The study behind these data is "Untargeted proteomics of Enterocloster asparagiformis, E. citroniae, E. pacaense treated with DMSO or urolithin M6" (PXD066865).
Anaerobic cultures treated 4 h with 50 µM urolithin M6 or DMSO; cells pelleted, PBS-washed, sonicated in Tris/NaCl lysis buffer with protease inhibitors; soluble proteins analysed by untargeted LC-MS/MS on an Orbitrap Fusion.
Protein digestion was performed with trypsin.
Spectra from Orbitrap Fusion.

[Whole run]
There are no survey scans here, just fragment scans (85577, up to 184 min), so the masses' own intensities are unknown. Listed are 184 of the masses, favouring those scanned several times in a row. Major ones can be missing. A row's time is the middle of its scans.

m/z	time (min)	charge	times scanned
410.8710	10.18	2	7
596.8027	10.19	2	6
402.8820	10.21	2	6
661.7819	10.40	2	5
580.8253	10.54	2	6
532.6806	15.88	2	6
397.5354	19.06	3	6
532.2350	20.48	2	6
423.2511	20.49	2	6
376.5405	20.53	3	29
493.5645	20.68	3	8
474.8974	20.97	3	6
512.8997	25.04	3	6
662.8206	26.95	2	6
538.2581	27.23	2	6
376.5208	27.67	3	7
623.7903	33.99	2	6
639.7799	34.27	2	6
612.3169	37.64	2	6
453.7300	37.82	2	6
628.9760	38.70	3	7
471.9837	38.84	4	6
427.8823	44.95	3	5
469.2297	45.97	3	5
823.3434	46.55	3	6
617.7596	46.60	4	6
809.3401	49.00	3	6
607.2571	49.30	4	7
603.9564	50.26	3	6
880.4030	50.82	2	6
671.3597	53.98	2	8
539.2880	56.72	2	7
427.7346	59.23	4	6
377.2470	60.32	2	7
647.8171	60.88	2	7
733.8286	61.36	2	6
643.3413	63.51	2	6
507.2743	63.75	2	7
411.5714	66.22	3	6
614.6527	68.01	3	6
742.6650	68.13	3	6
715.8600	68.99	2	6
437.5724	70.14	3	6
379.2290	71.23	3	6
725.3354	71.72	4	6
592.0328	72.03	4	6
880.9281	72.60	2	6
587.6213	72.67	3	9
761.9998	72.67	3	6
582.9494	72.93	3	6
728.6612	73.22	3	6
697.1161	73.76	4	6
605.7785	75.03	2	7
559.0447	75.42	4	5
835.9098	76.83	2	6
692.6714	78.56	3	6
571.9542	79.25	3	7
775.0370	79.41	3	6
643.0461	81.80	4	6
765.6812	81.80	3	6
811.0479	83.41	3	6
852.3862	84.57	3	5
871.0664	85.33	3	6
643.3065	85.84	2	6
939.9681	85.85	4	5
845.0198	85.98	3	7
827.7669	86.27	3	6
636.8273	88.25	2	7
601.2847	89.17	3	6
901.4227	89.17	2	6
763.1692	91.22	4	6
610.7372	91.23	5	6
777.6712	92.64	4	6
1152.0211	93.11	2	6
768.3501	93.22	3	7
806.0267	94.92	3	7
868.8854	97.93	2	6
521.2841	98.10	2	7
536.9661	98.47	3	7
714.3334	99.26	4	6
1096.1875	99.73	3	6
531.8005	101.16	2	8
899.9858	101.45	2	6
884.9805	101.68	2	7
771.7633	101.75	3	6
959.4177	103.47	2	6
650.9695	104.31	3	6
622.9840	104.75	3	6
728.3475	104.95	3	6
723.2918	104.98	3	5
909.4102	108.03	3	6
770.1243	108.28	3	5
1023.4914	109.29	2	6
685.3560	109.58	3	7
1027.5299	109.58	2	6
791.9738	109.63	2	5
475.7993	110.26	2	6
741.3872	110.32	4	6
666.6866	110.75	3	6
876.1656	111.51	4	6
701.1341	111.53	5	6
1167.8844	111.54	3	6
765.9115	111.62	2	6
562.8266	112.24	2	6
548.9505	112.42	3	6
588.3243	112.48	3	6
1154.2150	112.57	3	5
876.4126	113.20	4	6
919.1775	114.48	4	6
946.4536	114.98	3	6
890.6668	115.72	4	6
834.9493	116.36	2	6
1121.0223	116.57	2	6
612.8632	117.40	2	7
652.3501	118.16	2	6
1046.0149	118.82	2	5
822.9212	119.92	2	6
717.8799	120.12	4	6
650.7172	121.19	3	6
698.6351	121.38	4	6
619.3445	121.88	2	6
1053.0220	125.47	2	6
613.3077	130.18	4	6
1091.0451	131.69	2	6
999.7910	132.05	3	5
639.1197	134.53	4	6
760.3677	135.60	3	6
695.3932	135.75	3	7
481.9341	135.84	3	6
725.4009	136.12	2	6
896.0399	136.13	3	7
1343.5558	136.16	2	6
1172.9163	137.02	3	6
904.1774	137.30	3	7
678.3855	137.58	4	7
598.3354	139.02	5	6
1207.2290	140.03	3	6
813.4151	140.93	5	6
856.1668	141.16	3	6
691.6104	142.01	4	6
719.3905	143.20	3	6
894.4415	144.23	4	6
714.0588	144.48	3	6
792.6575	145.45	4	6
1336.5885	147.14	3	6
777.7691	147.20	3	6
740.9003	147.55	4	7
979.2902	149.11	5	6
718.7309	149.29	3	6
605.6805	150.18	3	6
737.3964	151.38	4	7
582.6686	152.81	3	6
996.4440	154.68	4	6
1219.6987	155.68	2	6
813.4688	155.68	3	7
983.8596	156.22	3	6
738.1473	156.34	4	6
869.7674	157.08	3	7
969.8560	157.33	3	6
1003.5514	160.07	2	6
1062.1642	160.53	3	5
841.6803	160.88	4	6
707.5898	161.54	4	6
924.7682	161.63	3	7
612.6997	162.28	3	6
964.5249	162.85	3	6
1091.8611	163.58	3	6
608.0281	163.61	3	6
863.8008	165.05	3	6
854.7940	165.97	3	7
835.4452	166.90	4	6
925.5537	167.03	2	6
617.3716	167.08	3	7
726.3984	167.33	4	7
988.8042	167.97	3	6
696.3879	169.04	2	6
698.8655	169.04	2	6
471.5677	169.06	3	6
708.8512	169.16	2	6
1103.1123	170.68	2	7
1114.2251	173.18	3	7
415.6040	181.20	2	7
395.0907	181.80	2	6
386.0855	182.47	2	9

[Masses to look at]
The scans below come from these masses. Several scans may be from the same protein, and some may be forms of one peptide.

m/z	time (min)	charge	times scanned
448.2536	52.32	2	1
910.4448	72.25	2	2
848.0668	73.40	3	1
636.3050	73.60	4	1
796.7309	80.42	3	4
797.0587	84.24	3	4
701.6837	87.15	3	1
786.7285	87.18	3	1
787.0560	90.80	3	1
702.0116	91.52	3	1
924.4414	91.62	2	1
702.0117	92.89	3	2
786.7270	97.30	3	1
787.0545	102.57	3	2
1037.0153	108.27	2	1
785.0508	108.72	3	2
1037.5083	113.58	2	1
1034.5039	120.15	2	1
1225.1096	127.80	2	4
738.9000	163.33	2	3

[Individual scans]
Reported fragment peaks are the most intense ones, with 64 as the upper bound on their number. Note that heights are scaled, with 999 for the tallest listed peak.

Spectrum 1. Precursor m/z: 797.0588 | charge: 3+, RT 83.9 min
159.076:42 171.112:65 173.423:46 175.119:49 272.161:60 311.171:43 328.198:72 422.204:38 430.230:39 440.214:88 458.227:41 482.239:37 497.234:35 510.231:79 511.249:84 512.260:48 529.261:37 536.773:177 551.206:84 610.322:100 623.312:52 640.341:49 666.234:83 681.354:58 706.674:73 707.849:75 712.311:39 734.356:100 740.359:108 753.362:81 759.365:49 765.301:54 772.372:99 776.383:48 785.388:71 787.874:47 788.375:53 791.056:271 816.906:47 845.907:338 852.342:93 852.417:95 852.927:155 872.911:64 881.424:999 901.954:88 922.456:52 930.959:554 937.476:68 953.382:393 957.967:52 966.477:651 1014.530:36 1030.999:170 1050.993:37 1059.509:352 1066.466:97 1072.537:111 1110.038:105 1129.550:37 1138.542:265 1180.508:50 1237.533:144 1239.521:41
Peak identities: 159.076 is internal GT, 171.112 is b2, 175.119 is y1, 272.161 is b3, 311.171 is b4-H2O, 430.230 is a5, 440.214 is b5-H2O, 458.227 is b5, 511.249 is b6-H2O, 529.261 is b6, 536.773 is y8++, 610.322 is b7-H2O, 681.354 is b8-H2O, 706.674 is y18+++, 707.849 is y11++, 740.359 is y19+++, 759.365 is y20+++, 772.372 is y12++, 791.056 is precursor-H2O+++, 845.907 is y13++, 872.911 is y14-NH3++, 881.424 is y14++, 930.959 is y15++, 957.967 is y16-NH3++, 966.477 is y16++, 1030.999 is y17++, 1050.993 is y18-NH3++, 1059.509 is y18++, 1072.537 is y8, 1110.038 is y19++, 1138.542 is y20++
Proposed peptide: LGTGEAVAFENIDK(+58.01)APEERER (confidence 65%)

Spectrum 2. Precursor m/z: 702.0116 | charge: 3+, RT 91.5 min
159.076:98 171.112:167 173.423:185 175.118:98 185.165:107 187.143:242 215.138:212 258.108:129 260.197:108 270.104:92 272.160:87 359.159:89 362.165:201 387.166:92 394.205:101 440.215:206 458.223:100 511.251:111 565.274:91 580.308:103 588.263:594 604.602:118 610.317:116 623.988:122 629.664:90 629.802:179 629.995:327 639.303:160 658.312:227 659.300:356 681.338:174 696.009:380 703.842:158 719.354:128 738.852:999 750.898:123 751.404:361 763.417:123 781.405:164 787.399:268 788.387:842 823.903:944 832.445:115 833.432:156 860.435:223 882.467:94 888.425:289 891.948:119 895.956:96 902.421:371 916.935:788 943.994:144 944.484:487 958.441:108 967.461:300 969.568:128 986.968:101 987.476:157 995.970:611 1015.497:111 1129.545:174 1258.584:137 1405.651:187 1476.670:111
Peak identities: none
Proposed peptide: unidentified

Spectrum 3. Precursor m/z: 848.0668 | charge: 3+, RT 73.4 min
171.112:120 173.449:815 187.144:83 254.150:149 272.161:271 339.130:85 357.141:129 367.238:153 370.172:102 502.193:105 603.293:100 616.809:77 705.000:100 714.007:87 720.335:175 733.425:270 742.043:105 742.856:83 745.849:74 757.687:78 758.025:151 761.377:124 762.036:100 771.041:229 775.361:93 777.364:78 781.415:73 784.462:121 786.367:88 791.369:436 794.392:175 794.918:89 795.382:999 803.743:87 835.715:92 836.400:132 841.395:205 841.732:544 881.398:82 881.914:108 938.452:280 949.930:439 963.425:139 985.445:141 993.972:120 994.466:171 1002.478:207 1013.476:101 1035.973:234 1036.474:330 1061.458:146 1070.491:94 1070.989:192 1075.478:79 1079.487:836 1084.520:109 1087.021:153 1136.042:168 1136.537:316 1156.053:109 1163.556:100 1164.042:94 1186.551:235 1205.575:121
Peak identities: 171.112 is b2, 254.150 is b3-H2O, 272.161 is b3, 367.238 is b4-H2O, 370.172 is y3, 757.687 is y19+++, 758.025 is y19+++ 13C, 781.415 is b8, 791.369 is y20+++, 881.398 is y14++, 949.930 is y15++, 985.445 is y16++, 1035.973 is y17++, 1036.474 is y17++ 13C, 1079.487 is y18++, 1087.021 is b19++, 1186.551 is y20++
Proposed peptide: GITISTAHVEYETENRHYAHVD (confidence 90%)

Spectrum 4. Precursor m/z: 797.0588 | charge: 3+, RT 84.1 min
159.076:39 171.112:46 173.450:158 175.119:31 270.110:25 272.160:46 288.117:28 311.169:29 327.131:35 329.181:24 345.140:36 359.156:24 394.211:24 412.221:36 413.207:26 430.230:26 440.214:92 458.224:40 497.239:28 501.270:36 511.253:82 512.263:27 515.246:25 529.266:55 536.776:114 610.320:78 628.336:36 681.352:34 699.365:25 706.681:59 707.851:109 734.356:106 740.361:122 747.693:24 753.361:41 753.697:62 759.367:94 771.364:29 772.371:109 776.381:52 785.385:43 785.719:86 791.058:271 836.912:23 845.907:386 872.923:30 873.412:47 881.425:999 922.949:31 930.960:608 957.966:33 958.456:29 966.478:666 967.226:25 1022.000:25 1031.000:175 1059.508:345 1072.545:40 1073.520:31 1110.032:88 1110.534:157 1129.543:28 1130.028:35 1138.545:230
Peak identities: 159.076 is internal GT, 171.112 is b2, 175.119 is y1, 270.110 is internal TGE-H2O, 272.160 is b3, 288.117 is internal TGE, 311.169 is b4-H2O, 329.181 is b4, 345.140 is internal GTGE, 359.156 is internal TGEA, 430.230 is a5, 440.214 is b5-H2O, 458.224 is b5, 501.270 is a6, 511.253 is b6-H2O, 529.266 is b6, 536.776 is y8++, 610.320 is b7-H2O, 628.336 is b7, 681.352 is b8-H2O, 699.365 is b8, 706.681 is y18+++, 707.851 is y11++, 740.361 is y19+++, 759.367 is y20+++, 772.371 is y12++, 791.058 is precursor-H2O+++, 845.907 is y13++, 881.425 is y14++, 930.960 is y15++, 957.966 is y16-NH3++, 966.478 is y16++, 1022.000 is y17-H2O++, 1031.000 is y17++, 1059.508 is y18++, 1072.545 is y8, 1110.032 is y19++, 1110.534 is y19++ 13C, 1129.543 is y20-H2O++, 1130.028 is y20-NH3++, 1138.545 is y20++
Proposed peptide: LGTGEAVAFENIDK(+58.01)APEERER (confidence 35%)

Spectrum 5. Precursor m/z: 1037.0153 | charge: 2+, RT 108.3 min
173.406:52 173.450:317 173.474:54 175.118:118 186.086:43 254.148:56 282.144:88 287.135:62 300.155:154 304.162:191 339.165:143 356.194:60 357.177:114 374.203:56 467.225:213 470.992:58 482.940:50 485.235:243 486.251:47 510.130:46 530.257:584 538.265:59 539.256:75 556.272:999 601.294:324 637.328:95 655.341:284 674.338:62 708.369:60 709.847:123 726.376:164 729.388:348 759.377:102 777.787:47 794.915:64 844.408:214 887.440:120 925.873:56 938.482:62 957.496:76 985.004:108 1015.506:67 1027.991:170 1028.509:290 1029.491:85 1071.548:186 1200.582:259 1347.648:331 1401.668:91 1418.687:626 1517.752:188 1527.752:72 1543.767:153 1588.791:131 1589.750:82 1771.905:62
Peak identities: 175.118 is y1, 186.086 is internal GQ, 282.144 is b3-H2O, 287.135 is y2-NH3, 300.155 is b3, 304.162 is y2, 339.165 is b4-H2O, 356.194 is internal GQAV, 357.177 is b4, 467.225 is b5-H2O, 485.235 is b5, 530.257 is y4, 538.265 is b6-H2O, 556.272 is b6, 601.294 is y5, 637.328 is b7-H2O, 655.341 is b7, 674.338 is y11++, 708.369 is b8-H2O, 709.847 is y12++, 726.376 is b8, 729.388 is y6, 759.377 is y13++, 844.408 is y7, 887.440 is y16++, 957.496 is y8, 1028.509 is precursor-NH3++, 1071.548 is y9, 1200.582 is y10, 1347.648 is y11, 1401.668 is y12-NH3, 1418.687 is y12, 1517.752 is y13, 1543.767 is b15, 1588.791 is y14
Proposed peptide: (+27.99)-LGTGQAVAFENIDKAPEER (confidence 85%)

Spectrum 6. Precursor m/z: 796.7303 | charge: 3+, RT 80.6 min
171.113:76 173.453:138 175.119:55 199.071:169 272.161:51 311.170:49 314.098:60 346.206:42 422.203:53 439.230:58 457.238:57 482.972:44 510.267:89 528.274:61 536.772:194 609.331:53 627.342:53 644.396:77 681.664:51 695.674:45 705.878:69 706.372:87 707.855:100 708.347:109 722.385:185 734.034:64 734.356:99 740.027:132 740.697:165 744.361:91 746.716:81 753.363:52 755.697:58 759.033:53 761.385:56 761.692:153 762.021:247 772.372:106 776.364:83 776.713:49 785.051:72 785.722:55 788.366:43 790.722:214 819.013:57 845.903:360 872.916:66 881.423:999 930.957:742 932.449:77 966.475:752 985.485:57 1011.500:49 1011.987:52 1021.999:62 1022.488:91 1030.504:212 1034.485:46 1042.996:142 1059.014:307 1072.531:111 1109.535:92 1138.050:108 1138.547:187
Peak identities: 171.113 is b2, 175.119 is y1, 272.161 is b3, 311.170 is b4-H2O, 439.230 is b5-H2O, 457.238 is b5, 510.267 is b6-H2O, 528.274 is b6, 536.772 is y8++, 609.331 is b7-H2O, 627.342 is b7, 707.855 is y11++, 740.027 is y19+++, 759.033 is y20+++, 772.372 is y12++, 790.722 is precursor-H2O+++, 845.903 is y13++, 872.916 is y14-NH3++, 881.423 is y14++, 930.957 is y15++, 966.475 is y16++, 1021.999 is y17-NH3++, 1030.504 is y17++, 1059.014 is y18++, 1072.531 is y8, 1109.535 is y19++, 1138.050 is y20++, 1138.547 is y20++ 13C
Proposed peptide: LGTGQAVAFENIDK(+58.01)APEERER (confidence 65%)

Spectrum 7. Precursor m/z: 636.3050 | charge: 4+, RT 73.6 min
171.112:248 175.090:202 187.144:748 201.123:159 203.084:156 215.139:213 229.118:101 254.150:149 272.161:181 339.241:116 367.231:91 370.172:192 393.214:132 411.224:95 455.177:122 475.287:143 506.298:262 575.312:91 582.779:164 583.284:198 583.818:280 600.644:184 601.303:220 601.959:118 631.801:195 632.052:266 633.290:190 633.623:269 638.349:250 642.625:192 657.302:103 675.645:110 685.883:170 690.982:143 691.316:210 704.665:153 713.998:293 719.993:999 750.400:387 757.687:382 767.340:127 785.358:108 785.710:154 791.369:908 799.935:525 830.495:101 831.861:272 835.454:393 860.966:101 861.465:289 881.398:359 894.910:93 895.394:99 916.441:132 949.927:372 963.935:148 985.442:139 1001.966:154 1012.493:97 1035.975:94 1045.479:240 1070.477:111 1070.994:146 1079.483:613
The same neutral mass as scan 3, in a different charge state and at about the same time. Recurring here: that scan's y3, y14++, y15++, y16++, y17++, y18++, y19+++ and y20+++.
Peak identities: 171.112 is b2, 187.144 is internal IT-CO, 201.123 is internal IS, 215.139 is internal IT, 229.118 is internal VE, 254.150 is b3-H2O, 272.161 is b3, 367.231 is b4-H2O, 370.172 is y3, 631.801 is precursor-H2O++++, 632.052 is precursor-NH3++++, 633.623 is y15+++, 657.302 is y16+++, 690.982 is y17+++, 691.316 is y17+++ 13C, 719.993 is y18+++, 757.687 is y19+++, 767.340 is y12++, 791.369 is y20+++, 831.861 is y13++, 881.398 is y14++, 949.927 is y15++, 985.442 is y16++, 1035.975 is y17++, 1070.477 is y18-H2O++, 1079.483 is y18++
Proposed peptide: GITISTAHVEYETENRHYAHVD (confidence 99%)

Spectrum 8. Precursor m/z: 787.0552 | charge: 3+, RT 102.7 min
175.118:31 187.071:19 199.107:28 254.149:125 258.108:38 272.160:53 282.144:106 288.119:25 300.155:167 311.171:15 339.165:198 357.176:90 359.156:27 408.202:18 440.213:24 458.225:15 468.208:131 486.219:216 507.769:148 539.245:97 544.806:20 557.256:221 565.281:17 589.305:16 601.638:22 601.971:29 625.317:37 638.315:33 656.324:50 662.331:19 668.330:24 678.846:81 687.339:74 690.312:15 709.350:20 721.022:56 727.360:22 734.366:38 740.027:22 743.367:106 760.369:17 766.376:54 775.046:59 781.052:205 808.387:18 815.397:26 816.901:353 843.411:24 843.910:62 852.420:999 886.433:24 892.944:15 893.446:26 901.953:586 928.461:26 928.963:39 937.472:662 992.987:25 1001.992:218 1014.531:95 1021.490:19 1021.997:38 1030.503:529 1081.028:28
Peak identities: 175.118 is y1, 187.071 is internal GE, 199.107 is b2, 258.108 is internal GEA, 272.160 is a3, 282.144 is b3-H2O, 288.119 is internal TGE, 300.155 is b3, 339.165 is b4-H2O, 357.176 is b4, 359.156 is internal TGEA, 408.202 is y6++, 458.225 is a5, 468.208 is b5-H2O, 486.219 is b5, 507.769 is y8++, 539.245 is b6-H2O, 557.256 is b6, 565.281 is y9++, 589.305 is y4, 638.315 is b7-H2O, 656.324 is b7, 678.846 is y11++, 687.339 is y18+++, 709.350 is b8-H2O, 721.022 is y19+++, 727.360 is b8, 734.366 is y12-H2O++, 740.027 is y20+++, 743.367 is y12++, 781.052 is precursor-H2O+++, 808.387 is y13-NH3++, 815.397 is y6, 816.901 is y13++, 843.411 is y14-H2O++, 843.910 is y14-NH3++, 852.420 is y14++, 886.433 is y7, 892.944 is y15-H2O++, 893.446 is y15-NH3++, 901.953 is y15++, 928.461 is y16-H2O++, 928.963 is y16-NH3++, 937.472 is y16++, 992.987 is y17-H2O++, 1001.992 is y17++, 1014.531 is y8, 1021.490 is y18-H2O++, 1021.997 is y18-NH3++, 1030.503 is y18++, 1081.028 is y19++
Proposed peptide: (+27.99)-LGTGEAVAFENIDKAPEERER (confidence 90%)

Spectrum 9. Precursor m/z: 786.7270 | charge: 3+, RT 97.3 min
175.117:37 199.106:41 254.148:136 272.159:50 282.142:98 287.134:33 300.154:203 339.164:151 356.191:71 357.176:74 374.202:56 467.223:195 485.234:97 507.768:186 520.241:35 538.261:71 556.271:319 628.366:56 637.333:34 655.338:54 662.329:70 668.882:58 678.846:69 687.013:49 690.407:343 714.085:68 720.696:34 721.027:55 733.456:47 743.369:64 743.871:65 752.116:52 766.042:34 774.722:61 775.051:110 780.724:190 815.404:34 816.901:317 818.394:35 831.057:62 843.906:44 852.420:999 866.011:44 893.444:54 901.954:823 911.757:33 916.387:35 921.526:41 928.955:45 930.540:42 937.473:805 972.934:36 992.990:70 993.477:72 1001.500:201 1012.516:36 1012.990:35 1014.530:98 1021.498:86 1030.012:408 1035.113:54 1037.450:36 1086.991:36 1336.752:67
Relative to scan 5, this peptide measures about 285.14 Da heavier. Shared peaks include that scan's b3, b4, b5, b6, b7 and y1. Shifted by that mass, divided by the ion's charge: that scan's y4 to 815.404 (y6 here), y6 to 1014.530 (y8 here), y11++ to 816.901 (y13++ here), y12++ to 852.420 (y14++ here), y13++ to 901.954 (y15++ here).
Peak identities: 175.117 is y1, 199.106 is b2, 272.159 is a3, 282.142 is b3-H2O, 287.134 is y2-NH3, 300.154 is b3, 339.164 is b4-H2O, 356.191 is internal GQAV, 357.176 is b4, 467.223 is b5-H2O, 485.234 is b5, 507.768 is y8++, 538.261 is b6-H2O, 556.271 is b6, 637.333 is b7-H2O, 655.338 is b7, 678.846 is y11++, 687.013 is y18+++, 720.696 is y19+++, 721.027 is y19+++ 13C, 743.369 is y12++, 743.871 is y12++ 13C, 780.724 is precursor-H2O+++, 815.404 is y6, 816.901 is y13++, 843.906 is y14-NH3++, 852.420 is y14++, 893.444 is y15-NH3++, 901.954 is y15++, 928.955 is y16-NH3++, 937.473 is y16++, 992.990 is y17-NH3++, 1001.500 is y17++, 1014.530 is y8, 1021.498 is y18-NH3++, 1030.012 is y18++
Proposed peptide: (+27.99)-LGTGQAVAFENIDKAPEERER (confidence 85%)

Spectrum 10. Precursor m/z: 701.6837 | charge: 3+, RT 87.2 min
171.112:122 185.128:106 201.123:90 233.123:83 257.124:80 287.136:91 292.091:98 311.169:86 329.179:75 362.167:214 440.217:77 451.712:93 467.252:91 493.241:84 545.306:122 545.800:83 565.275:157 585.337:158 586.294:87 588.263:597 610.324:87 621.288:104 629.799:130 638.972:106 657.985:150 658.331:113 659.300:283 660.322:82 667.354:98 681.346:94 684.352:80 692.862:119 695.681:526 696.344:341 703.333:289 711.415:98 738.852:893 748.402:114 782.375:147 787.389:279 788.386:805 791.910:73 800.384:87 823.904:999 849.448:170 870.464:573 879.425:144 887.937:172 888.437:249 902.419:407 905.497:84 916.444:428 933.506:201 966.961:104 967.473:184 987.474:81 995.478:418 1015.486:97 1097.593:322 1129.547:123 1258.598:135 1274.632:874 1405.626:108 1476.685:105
Peak identities: none
Proposed peptide: no peptide assigned

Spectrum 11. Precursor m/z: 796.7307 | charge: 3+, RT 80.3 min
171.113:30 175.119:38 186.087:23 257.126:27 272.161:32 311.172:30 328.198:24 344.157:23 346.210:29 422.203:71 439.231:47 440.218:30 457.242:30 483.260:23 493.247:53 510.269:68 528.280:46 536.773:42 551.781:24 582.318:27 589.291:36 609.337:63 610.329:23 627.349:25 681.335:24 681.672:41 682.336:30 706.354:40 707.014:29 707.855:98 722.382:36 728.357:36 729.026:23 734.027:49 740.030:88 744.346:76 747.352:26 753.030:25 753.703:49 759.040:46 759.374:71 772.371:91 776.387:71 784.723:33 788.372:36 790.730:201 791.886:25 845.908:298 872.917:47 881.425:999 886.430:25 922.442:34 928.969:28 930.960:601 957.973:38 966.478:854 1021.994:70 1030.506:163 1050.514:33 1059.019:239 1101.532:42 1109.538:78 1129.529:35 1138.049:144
Peak identities: 171.113 is b2, 175.119 is y1, 186.087 is internal GQ, 257.126 is internal GQA, 272.161 is b3, 311.172 is b4-H2O, 344.157 is internal GTGQ, 439.231 is b5-H2O, 440.218 is b5-NH3, 457.242 is b5, 510.269 is b6-H2O, 528.280 is b6, 536.773 is y8++, 609.337 is b7-H2O, 627.349 is b7, 707.855 is y11++, 740.030 is y19+++, 759.040 is y20+++, 759.374 is y20+++ 13C, 772.371 is y12++, 790.730 is precursor-H2O+++, 845.908 is y13++, 872.917 is y14-NH3++, 881.425 is y14++, 922.442 is y15-NH3++, 930.960 is y15++, 957.973 is y16-NH3++, 966.478 is y16++, 1021.994 is y17-NH3++, 1030.506 is y17++, 1050.514 is y18-NH3++, 1059.019 is y18++, 1109.538 is y19++, 1129.529 is y20-NH3++, 1138.049 is y20++
Proposed peptide: LGTGQAVAFENIDK(+58.01)APEERER (confidence 70%)

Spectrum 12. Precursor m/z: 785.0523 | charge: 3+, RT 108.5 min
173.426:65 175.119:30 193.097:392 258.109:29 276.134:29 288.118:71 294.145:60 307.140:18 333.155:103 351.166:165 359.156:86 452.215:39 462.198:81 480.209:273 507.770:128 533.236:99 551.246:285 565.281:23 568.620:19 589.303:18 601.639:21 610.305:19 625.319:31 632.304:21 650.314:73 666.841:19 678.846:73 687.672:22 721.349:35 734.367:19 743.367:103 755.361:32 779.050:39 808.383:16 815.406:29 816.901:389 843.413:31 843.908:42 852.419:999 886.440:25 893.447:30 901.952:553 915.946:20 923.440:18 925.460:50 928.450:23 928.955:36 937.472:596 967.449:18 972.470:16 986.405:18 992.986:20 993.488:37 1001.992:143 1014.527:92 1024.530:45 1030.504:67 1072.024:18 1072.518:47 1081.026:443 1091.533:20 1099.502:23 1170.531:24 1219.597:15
Peak identities: none
Proposed peptide: none found

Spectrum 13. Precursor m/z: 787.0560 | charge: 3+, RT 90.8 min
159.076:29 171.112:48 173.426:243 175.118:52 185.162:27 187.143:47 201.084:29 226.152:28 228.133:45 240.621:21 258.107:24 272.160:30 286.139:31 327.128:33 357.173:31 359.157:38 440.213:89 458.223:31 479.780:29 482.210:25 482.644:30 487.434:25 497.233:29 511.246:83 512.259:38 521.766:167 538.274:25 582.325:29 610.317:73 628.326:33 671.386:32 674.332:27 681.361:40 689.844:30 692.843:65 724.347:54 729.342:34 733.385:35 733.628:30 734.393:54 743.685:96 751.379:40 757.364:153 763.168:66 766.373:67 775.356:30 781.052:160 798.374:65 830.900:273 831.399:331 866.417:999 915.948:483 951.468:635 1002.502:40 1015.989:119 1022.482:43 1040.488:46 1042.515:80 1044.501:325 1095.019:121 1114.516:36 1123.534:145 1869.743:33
Peak identities: 159.076 is internal GT, 171.112 is b2, 175.118 is y1, 201.084 is internal EA, 228.133 is internal NI, 258.107 is internal GEA, 272.160 is b3, 357.173 is internal ENI, 359.157 is internal TGEA, 440.213 is b5-H2O, 458.223 is b5, 511.246 is b6-H2O, 521.766 is y8++, 610.317 is b7-H2O, 628.326 is b7, 681.361 is b8-H2O, 692.843 is y11++, 757.364 is y12++, 781.052 is precursor-H2O+++, 798.374 is y6-NH3, 830.900 is y13++, 831.399 is y13++ 13C, 866.417 is y14++, 915.948 is y15++, 951.468 is y16++, 1015.989 is y17++, 1042.515 is y8, 1044.501 is y18++, 1095.019 is y19++, 1123.534 is y20++
Proposed peptide: LGTGEAVAFENIDK(+27.99)APEERER (confidence 85%)

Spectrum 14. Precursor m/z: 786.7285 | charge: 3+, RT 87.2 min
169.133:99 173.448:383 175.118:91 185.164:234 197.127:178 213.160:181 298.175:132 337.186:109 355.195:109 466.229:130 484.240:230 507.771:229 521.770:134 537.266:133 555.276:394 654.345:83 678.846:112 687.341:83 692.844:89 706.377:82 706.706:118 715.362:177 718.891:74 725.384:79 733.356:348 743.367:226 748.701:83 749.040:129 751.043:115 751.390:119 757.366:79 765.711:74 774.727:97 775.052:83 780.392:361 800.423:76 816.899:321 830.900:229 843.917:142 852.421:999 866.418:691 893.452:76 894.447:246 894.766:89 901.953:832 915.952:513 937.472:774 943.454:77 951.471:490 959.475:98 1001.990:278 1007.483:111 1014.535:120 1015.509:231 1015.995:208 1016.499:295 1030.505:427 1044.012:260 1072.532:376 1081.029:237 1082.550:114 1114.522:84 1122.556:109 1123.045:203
Peak identities: none
Proposed peptide: not identified

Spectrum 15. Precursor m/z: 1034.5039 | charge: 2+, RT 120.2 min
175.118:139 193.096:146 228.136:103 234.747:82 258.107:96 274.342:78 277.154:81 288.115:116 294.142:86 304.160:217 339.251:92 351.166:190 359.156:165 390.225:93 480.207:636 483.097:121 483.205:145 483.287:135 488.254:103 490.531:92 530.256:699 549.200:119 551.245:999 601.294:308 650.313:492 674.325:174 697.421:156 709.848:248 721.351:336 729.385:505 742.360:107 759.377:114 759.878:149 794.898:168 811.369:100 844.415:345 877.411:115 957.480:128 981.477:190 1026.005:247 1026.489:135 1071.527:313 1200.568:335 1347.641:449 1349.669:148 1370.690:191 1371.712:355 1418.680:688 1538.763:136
Peak identities: none
Proposed peptide: not identified

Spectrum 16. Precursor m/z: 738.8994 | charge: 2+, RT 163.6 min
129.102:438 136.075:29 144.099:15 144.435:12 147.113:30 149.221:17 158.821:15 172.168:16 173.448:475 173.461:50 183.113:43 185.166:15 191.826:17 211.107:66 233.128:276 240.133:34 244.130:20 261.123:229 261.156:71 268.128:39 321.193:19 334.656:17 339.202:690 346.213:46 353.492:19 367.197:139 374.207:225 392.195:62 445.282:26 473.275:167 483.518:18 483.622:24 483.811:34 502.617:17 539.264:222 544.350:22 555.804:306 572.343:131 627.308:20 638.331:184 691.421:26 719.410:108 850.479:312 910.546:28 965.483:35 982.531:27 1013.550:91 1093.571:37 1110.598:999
Peak identities: 129.102 is y1-H2O, 136.075 is Imm-Y, 147.113 is y1, 183.113 is a2, 211.107 is b2, 233.128 is internal PY-CO, 240.133 is a3, 244.130 is y2-NH3, 261.123 is internal PY, 261.156 is y2, 268.128 is b3, 339.202 is a4, 346.213 is internal VVF, 367.197 is b4, 374.207 is internal PYI, 392.195 is y3, 473.275 is internal VPYI, 539.264 is y4, 555.804 is y9++, 572.343 is internal PYIVV, 627.308 is b6, 638.331 is y5, 719.410 is internal PYIVVF, 850.479 is y7, 1013.550 is y8, 1093.571 is y9-NH3, 1110.598 is y9
Proposed peptide: (-17.03)-QVGVPYIVVFMNK (confidence 99%)

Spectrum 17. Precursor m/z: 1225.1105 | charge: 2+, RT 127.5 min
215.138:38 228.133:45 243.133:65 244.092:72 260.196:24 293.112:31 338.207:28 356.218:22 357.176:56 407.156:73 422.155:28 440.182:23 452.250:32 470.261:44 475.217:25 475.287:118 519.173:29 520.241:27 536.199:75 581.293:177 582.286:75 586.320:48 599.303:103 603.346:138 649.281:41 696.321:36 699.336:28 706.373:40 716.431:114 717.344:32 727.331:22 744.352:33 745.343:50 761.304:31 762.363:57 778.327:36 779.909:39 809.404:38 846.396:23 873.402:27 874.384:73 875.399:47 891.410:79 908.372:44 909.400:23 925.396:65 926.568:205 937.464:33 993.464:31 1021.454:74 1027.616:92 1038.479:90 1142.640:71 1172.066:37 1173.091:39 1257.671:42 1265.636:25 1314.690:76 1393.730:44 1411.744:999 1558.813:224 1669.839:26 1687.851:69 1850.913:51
Peak identities: 215.138 is a2, 228.133 is internal LN, 243.133 is b2, 244.092 is internal NE, 260.196 is y2, 293.112 is internal EY, 338.207 is b3-H2O, 356.218 is b3, 357.176 is internal LNE, 407.156 is internal NEY, 422.155 is internal EYE, 440.182 is internal YEF, 452.250 is b4-H2O, 470.261 is b4, 475.287 is y5, 520.241 is internal LNEY, 536.199 is internal NEYE, 581.293 is b5-H2O, 586.320 is y6-NH3, 599.303 is b5, 603.346 is y6, 706.373 is y14++, 716.431 is y7, 744.352 is b6-H2O, 745.343 is b6-NH3, 762.363 is b6, 779.909 is y15++, 873.402 is b7-H2O, 874.384 is b7-NH3, 891.410 is b7, 926.568 is y9, 1021.454 is b8-NH3, 1027.616 is y10, 1038.479 is b8, 1142.640 is y11, 1257.671 is y12, 1314.690 is y13, 1393.730 is y14-H2O, 1411.744 is y14, 1558.813 is y15, 1669.839 is y16-H2O, 1687.851 is y16, 1850.913 is y17
Proposed peptide: ELLNEYEFPGDDTPIIQGSALK (confidence 99%)

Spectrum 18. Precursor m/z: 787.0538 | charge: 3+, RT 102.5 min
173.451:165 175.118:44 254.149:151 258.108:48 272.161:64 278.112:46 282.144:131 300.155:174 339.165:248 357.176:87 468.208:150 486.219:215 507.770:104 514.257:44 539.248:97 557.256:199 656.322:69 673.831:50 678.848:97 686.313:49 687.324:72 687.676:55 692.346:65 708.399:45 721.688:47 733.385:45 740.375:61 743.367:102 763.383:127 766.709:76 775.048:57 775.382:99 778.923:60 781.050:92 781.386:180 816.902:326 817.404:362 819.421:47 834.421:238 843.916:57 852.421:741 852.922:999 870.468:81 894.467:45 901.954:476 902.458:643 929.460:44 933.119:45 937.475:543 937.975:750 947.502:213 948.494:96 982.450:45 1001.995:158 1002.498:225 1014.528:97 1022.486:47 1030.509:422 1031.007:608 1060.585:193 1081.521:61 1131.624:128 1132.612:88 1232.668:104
The same precursor as scan 8 and at about the same time. Shared peaks include scan 8's y11++, y12++, y13++, y14++, y15++, y16++, y17++ and y18++.
Peak identities: 175.118 is y1, 258.108 is internal GEA, 272.161 is a3, 282.144 is b3-H2O, 300.155 is b3, 339.165 is b4-H2O, 357.176 is b4, 468.208 is b5-H2O, 486.219 is b5, 507.770 is y8++, 539.248 is b6-H2O, 557.256 is b6, 656.322 is b7, 678.848 is y11++, 743.367 is y12++, 781.050 is precursor-H2O+++, 781.386 is precursor-NH3+++, 816.902 is y13++, 817.404 is y13++ 13C, 852.421 is y14++, 852.922 is y14++ 13C, 901.954 is y15++, 902.458 is y15++ 13C, 937.475 is y16++, 937.975 is y16++ 13C, 1001.995 is y17++, 1002.498 is y17++ 13C, 1014.528 is y8, 1030.509 is y18++, 1031.007 is y18++ 13C
Proposed peptide: (+27.99)-LGTGEAVAFENIDKAPEERER (confidence 70%); else LGT(+27.99)GEAVAFENIDKAPEERER (confidence 10%)
The doubt is over which residue is modified.

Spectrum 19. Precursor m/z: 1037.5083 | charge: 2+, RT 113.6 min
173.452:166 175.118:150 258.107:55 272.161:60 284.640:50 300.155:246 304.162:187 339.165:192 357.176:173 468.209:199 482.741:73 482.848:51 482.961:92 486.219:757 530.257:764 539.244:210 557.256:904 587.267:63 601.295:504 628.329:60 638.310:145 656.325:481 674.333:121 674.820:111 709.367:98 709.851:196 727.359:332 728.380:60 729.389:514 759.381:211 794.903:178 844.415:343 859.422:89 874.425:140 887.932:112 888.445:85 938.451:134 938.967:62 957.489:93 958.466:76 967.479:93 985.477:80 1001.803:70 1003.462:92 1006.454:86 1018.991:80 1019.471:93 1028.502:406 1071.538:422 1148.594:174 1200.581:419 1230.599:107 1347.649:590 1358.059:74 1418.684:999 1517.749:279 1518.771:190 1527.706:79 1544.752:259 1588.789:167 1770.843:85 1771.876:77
Relative to scan 8, the neutral mass is about 285.14 Da lighter. The peaks in common include scan 8's b3, b4, b5, b6, b7, b8 and y1. Shifted by that mass, divided by the ion's charge: scan 8's y4 to 304.162 (y2 here), y6 to 530.257 (y4 here), y7 to 601.295 (y5 here), y8 to 729.389 (y6 here), y13++ to 674.333 (y11++ here).
Peak identities: 175.118 is y1, 258.107 is internal GEA, 272.161 is a3, 300.155 is b3, 304.162 is y2, 339.165 is b4-H2O, 357.176 is b4, 468.209 is b5-H2O, 486.219 is b5, 530.257 is y4, 539.244 is b6-H2O, 557.256 is b6, 601.295 is y5, 628.329 is a7, 638.310 is b7-H2O, 656.325 is b7, 674.333 is y11++, 709.851 is y12++, 727.359 is b8, 729.389 is y6, 759.381 is y13++, 794.903 is y14++, 844.415 is y7, 859.422 is y15++, 874.425 is b9, 887.932 is y16++, 938.451 is y17++, 957.489 is y8, 1003.462 is b10, 1028.502 is precursor-H2O++, 1071.538 is y9, 1200.581 is y10, 1230.599 is b12, 1347.649 is y11, 1418.684 is y12, 1517.749 is y13, 1544.752 is b15, 1588.789 is y14, 1770.843 is b17
Proposed peptide: (+27.99)-LGTGEAVAFENIDKAPEER (confidence 85%)

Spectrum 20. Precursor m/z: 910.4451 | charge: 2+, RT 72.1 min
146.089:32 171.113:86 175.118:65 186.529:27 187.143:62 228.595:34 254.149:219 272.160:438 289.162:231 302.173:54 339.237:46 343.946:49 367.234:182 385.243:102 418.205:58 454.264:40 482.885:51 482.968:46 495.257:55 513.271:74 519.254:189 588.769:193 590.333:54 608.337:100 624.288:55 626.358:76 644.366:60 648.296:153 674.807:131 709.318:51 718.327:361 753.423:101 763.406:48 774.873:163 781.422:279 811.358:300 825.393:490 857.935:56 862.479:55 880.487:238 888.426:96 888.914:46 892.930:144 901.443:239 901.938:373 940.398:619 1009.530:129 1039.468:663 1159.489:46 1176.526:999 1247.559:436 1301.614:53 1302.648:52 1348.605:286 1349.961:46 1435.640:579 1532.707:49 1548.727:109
Compared with scan 3, the neutral mass is about 722.30 Da lighter. Shared peaks include that scan's b2, b3 and b8. Moved by the same mass, divided by the ion's charge: scan 3's y15++ to 588.769 (y9++ here), y16++ to 624.288 (y10++ here), y17++ to 674.807 (y11++ here), y18++ to 718.327 (y12++ here), y20++ to 825.393 (y14++ here).
Peak identities: 171.113 is b2, 175.118 is y1, 254.149 is b3-H2O, 272.160 is b3, 289.162 is y2, 302.173 is internal TIS, 367.234 is b4-H2O, 385.243 is b4, 418.205 is y3, 454.264 is b5-H2O, 519.254 is y4, 588.769 is y9++, 624.288 is y10++, 626.358 is b7-H2O, 644.366 is b7, 648.296 is y5, 674.807 is y11++, 709.318 is y12-H2O++, 718.327 is y12++, 753.423 is a8, 763.406 is b8-H2O, 774.873 is y13++, 781.422 is b8, 811.358 is y6, 825.393 is y14++, 862.479 is b9-H2O, 880.487 is b9, 901.443 is precursor-H2O++, 901.938 is precursor-NH3++, 940.398 is y7, 1009.530 is b10, 1039.468 is y8, 1159.489 is y9-NH3, 1176.526 is y9, 1247.559 is y10, 1348.605 is y11, 1435.640 is y12, 1548.727 is y13
Proposed peptide: GITISTAHVEYETENR (confidence 99%)

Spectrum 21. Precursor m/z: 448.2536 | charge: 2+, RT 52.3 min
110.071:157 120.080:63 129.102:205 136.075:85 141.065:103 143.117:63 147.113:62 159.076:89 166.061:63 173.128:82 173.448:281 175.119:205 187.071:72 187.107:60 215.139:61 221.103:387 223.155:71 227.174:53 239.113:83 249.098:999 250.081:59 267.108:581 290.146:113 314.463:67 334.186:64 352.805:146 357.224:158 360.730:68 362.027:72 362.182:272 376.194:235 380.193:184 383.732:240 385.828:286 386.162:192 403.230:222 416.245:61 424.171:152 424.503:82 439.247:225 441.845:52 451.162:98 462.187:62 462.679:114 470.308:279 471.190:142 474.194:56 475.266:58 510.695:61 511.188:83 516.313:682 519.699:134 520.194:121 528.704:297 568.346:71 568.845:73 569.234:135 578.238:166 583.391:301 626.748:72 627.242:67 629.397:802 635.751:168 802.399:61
Peak identities: 110.071 is Imm-H, 175.119 is y1, 227.174 is internal IL, 239.113 is a2, 249.098 is b2-H2O, 267.108 is b2, 290.146 is y2, 362.182 is b3-H2O, 380.193 is b3, 383.732 is y6++, 403.230 is y3, 439.247 is precursor-H2O++, 475.266 is b4-H2O, 516.313 is y4, 629.397 is y5
Proposed peptide: EHILLS(+27.99)R (confidence 90%)

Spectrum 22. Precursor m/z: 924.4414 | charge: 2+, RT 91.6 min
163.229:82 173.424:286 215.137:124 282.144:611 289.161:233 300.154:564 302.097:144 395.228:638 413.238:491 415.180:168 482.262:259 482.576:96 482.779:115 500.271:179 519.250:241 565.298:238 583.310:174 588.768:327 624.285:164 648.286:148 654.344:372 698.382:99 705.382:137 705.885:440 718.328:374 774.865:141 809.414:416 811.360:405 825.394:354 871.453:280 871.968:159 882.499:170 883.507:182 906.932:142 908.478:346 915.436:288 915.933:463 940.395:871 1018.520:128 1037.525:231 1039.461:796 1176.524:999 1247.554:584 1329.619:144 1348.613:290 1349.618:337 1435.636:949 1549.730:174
Compared with scan 20, the neutral mass is about 27.99 Da heavier. The peaks in common include scan 20's y9++, y10, y10++, y11, y12, y12++, y13++ and y14++. Shifted by that mass: scan 20's b3 to 300.154, b4 to 413.238, b8 to 809.414, b9 to 908.478, b10 to 1037.525.
Peak identities: 215.137 is internal IT, 282.144 is b3-H2O, 289.161 is y2, 300.154 is b3, 395.228 is b4-H2O, 413.238 is b4, 482.262 is b5-H2O, 500.271 is b5, 519.250 is y4, 583.310 is b6-H2O, 588.768 is y9++, 624.285 is y10++, 648.286 is y5, 654.344 is b7-H2O, 718.328 is y12++, 774.865 is y13++, 809.414 is b8, 811.360 is y6, 825.394 is y14++, 908.478 is b9, 915.436 is precursor-H2O++, 915.933 is precursor-NH3++, 940.395 is y7, 1037.525 is b10, 1039.461 is y8, 1176.524 is y9, 1247.554 is y10, 1329.619 is b12, 1348.613 is y11, 1349.618 is y11 13C, 1435.636 is y12
Proposed peptide: (+27.99)-GITISTAHVEYETENR (confidence 90%)

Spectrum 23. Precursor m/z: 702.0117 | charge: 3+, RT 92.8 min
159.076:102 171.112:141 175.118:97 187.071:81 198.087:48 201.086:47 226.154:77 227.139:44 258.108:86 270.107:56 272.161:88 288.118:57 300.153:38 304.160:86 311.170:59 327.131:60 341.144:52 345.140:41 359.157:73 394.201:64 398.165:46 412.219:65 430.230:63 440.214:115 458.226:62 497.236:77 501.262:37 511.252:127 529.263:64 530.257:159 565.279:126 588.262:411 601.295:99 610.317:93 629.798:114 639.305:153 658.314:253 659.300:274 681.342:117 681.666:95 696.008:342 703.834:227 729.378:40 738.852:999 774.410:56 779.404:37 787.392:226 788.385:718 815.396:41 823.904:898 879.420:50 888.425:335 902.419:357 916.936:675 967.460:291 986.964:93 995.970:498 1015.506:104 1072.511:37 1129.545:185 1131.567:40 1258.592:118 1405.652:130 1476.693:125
Compared with scan 19, the neutral mass is about 30.01 Da heavier. The peaks in common include that scan's y1, y2, y4 and y5.
Peak identities: 159.076 is internal GT, 171.112 is b2, 175.118 is y1, 187.071 is internal GE, 201.086 is internal EA, 258.108 is internal GEA, 270.107 is internal TGE-H2O, 272.161 is b3, 288.118 is internal TGE, 300.153 is internal EAV, 304.160 is y2, 311.170 is b4-H2O, 345.140 is internal GTGE, 359.157 is internal TGEA, 394.201 is y6++, 430.230 is a5, 440.214 is b5-H2O, 458.226 is b5, 501.262 is a6, 511.252 is b6-H2O, 529.263 is b6, 530.257 is y4, 565.279 is y9++, 601.295 is y5, 610.317 is b7-H2O, 629.798 is y10++, 696.008 is precursor-H2O+++, 738.852 is y12++, 787.392 is y6, 788.385 is y13++, 815.396 is y14-NH3++, 823.904 is y14++, 879.420 is y15-H2O++, 888.425 is y15++, 902.419 is y7, 916.936 is y16++, 967.460 is y17++, 986.964 is y18-H2O++, 995.970 is y18++, 1015.506 is y8, 1129.545 is y9, 1258.592 is y10, 1405.652 is y11, 1476.693 is y12
Proposed peptide: LGTGEAVAFENIDK(+58.01)APEER (confidence 55%)

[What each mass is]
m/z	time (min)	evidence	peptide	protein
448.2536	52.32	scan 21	EHILLS(+27.99)R	tuf
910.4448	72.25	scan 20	GITISTAHVEYETENR	tuf
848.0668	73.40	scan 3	GITISTAHVEYETENRHYAHVD	tuf
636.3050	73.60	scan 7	GITISTAHVEYETENRHYAHVD	tuf
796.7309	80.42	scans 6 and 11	LGTGQAVAFENIDK(+58.01)APEERER (uncertain)	tuf, if the peptide is right
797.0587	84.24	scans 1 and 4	LGTGEAVAFENIDK(+58.01)APEERER (uncertain)	tuf (or a close relative), if the peptide is right
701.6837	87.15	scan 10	unassigned	-
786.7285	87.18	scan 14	unassigned	-
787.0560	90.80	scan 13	LGTGEAVAFENIDK(+27.99)APEERER	tuf (or a close relative)
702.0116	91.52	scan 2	unassigned	-
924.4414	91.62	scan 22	(+27.99)-GITISTAHVEYETENR	tuf
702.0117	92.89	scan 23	LGTGEAVAFENIDK(+58.01)APEER (uncertain)	tuf (or a close relative), if the peptide is right
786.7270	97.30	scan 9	(+27.99)-LGTGQAVAFENIDKAPEERER	tuf
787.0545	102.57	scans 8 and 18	(+27.99)-LGTGEAVAFENIDKAPEERER	tuf (or a close relative)
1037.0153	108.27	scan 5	(+27.99)-LGTGQAVAFENIDKAPEER	tuf
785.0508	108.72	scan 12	unassigned	-
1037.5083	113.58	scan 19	(+27.99)-LGTGEAVAFENIDKAPEER	tuf (or a close relative)
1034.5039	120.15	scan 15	unassigned	-
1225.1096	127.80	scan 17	ELLNEYEFPGDDTPIIQGSALK	tuf
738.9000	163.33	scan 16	(-17.03)-QVGVPYIVVFMNK	tuf

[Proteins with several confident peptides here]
- Scans 3, 5, 7, 8, 9, 13, 16, 17, 18, 19, 20, 21 and 22: 9 peptides of Elongation factor Tu (tuf, A0A3E2VS70, Enterocloster citroniae). These scans cover residues 40-82, 119-138 and 157-178 of its 397 residues. 2 of the peptides could also come from a close relative. Scans 1, 4, 6, 11 and 23 may belong here too.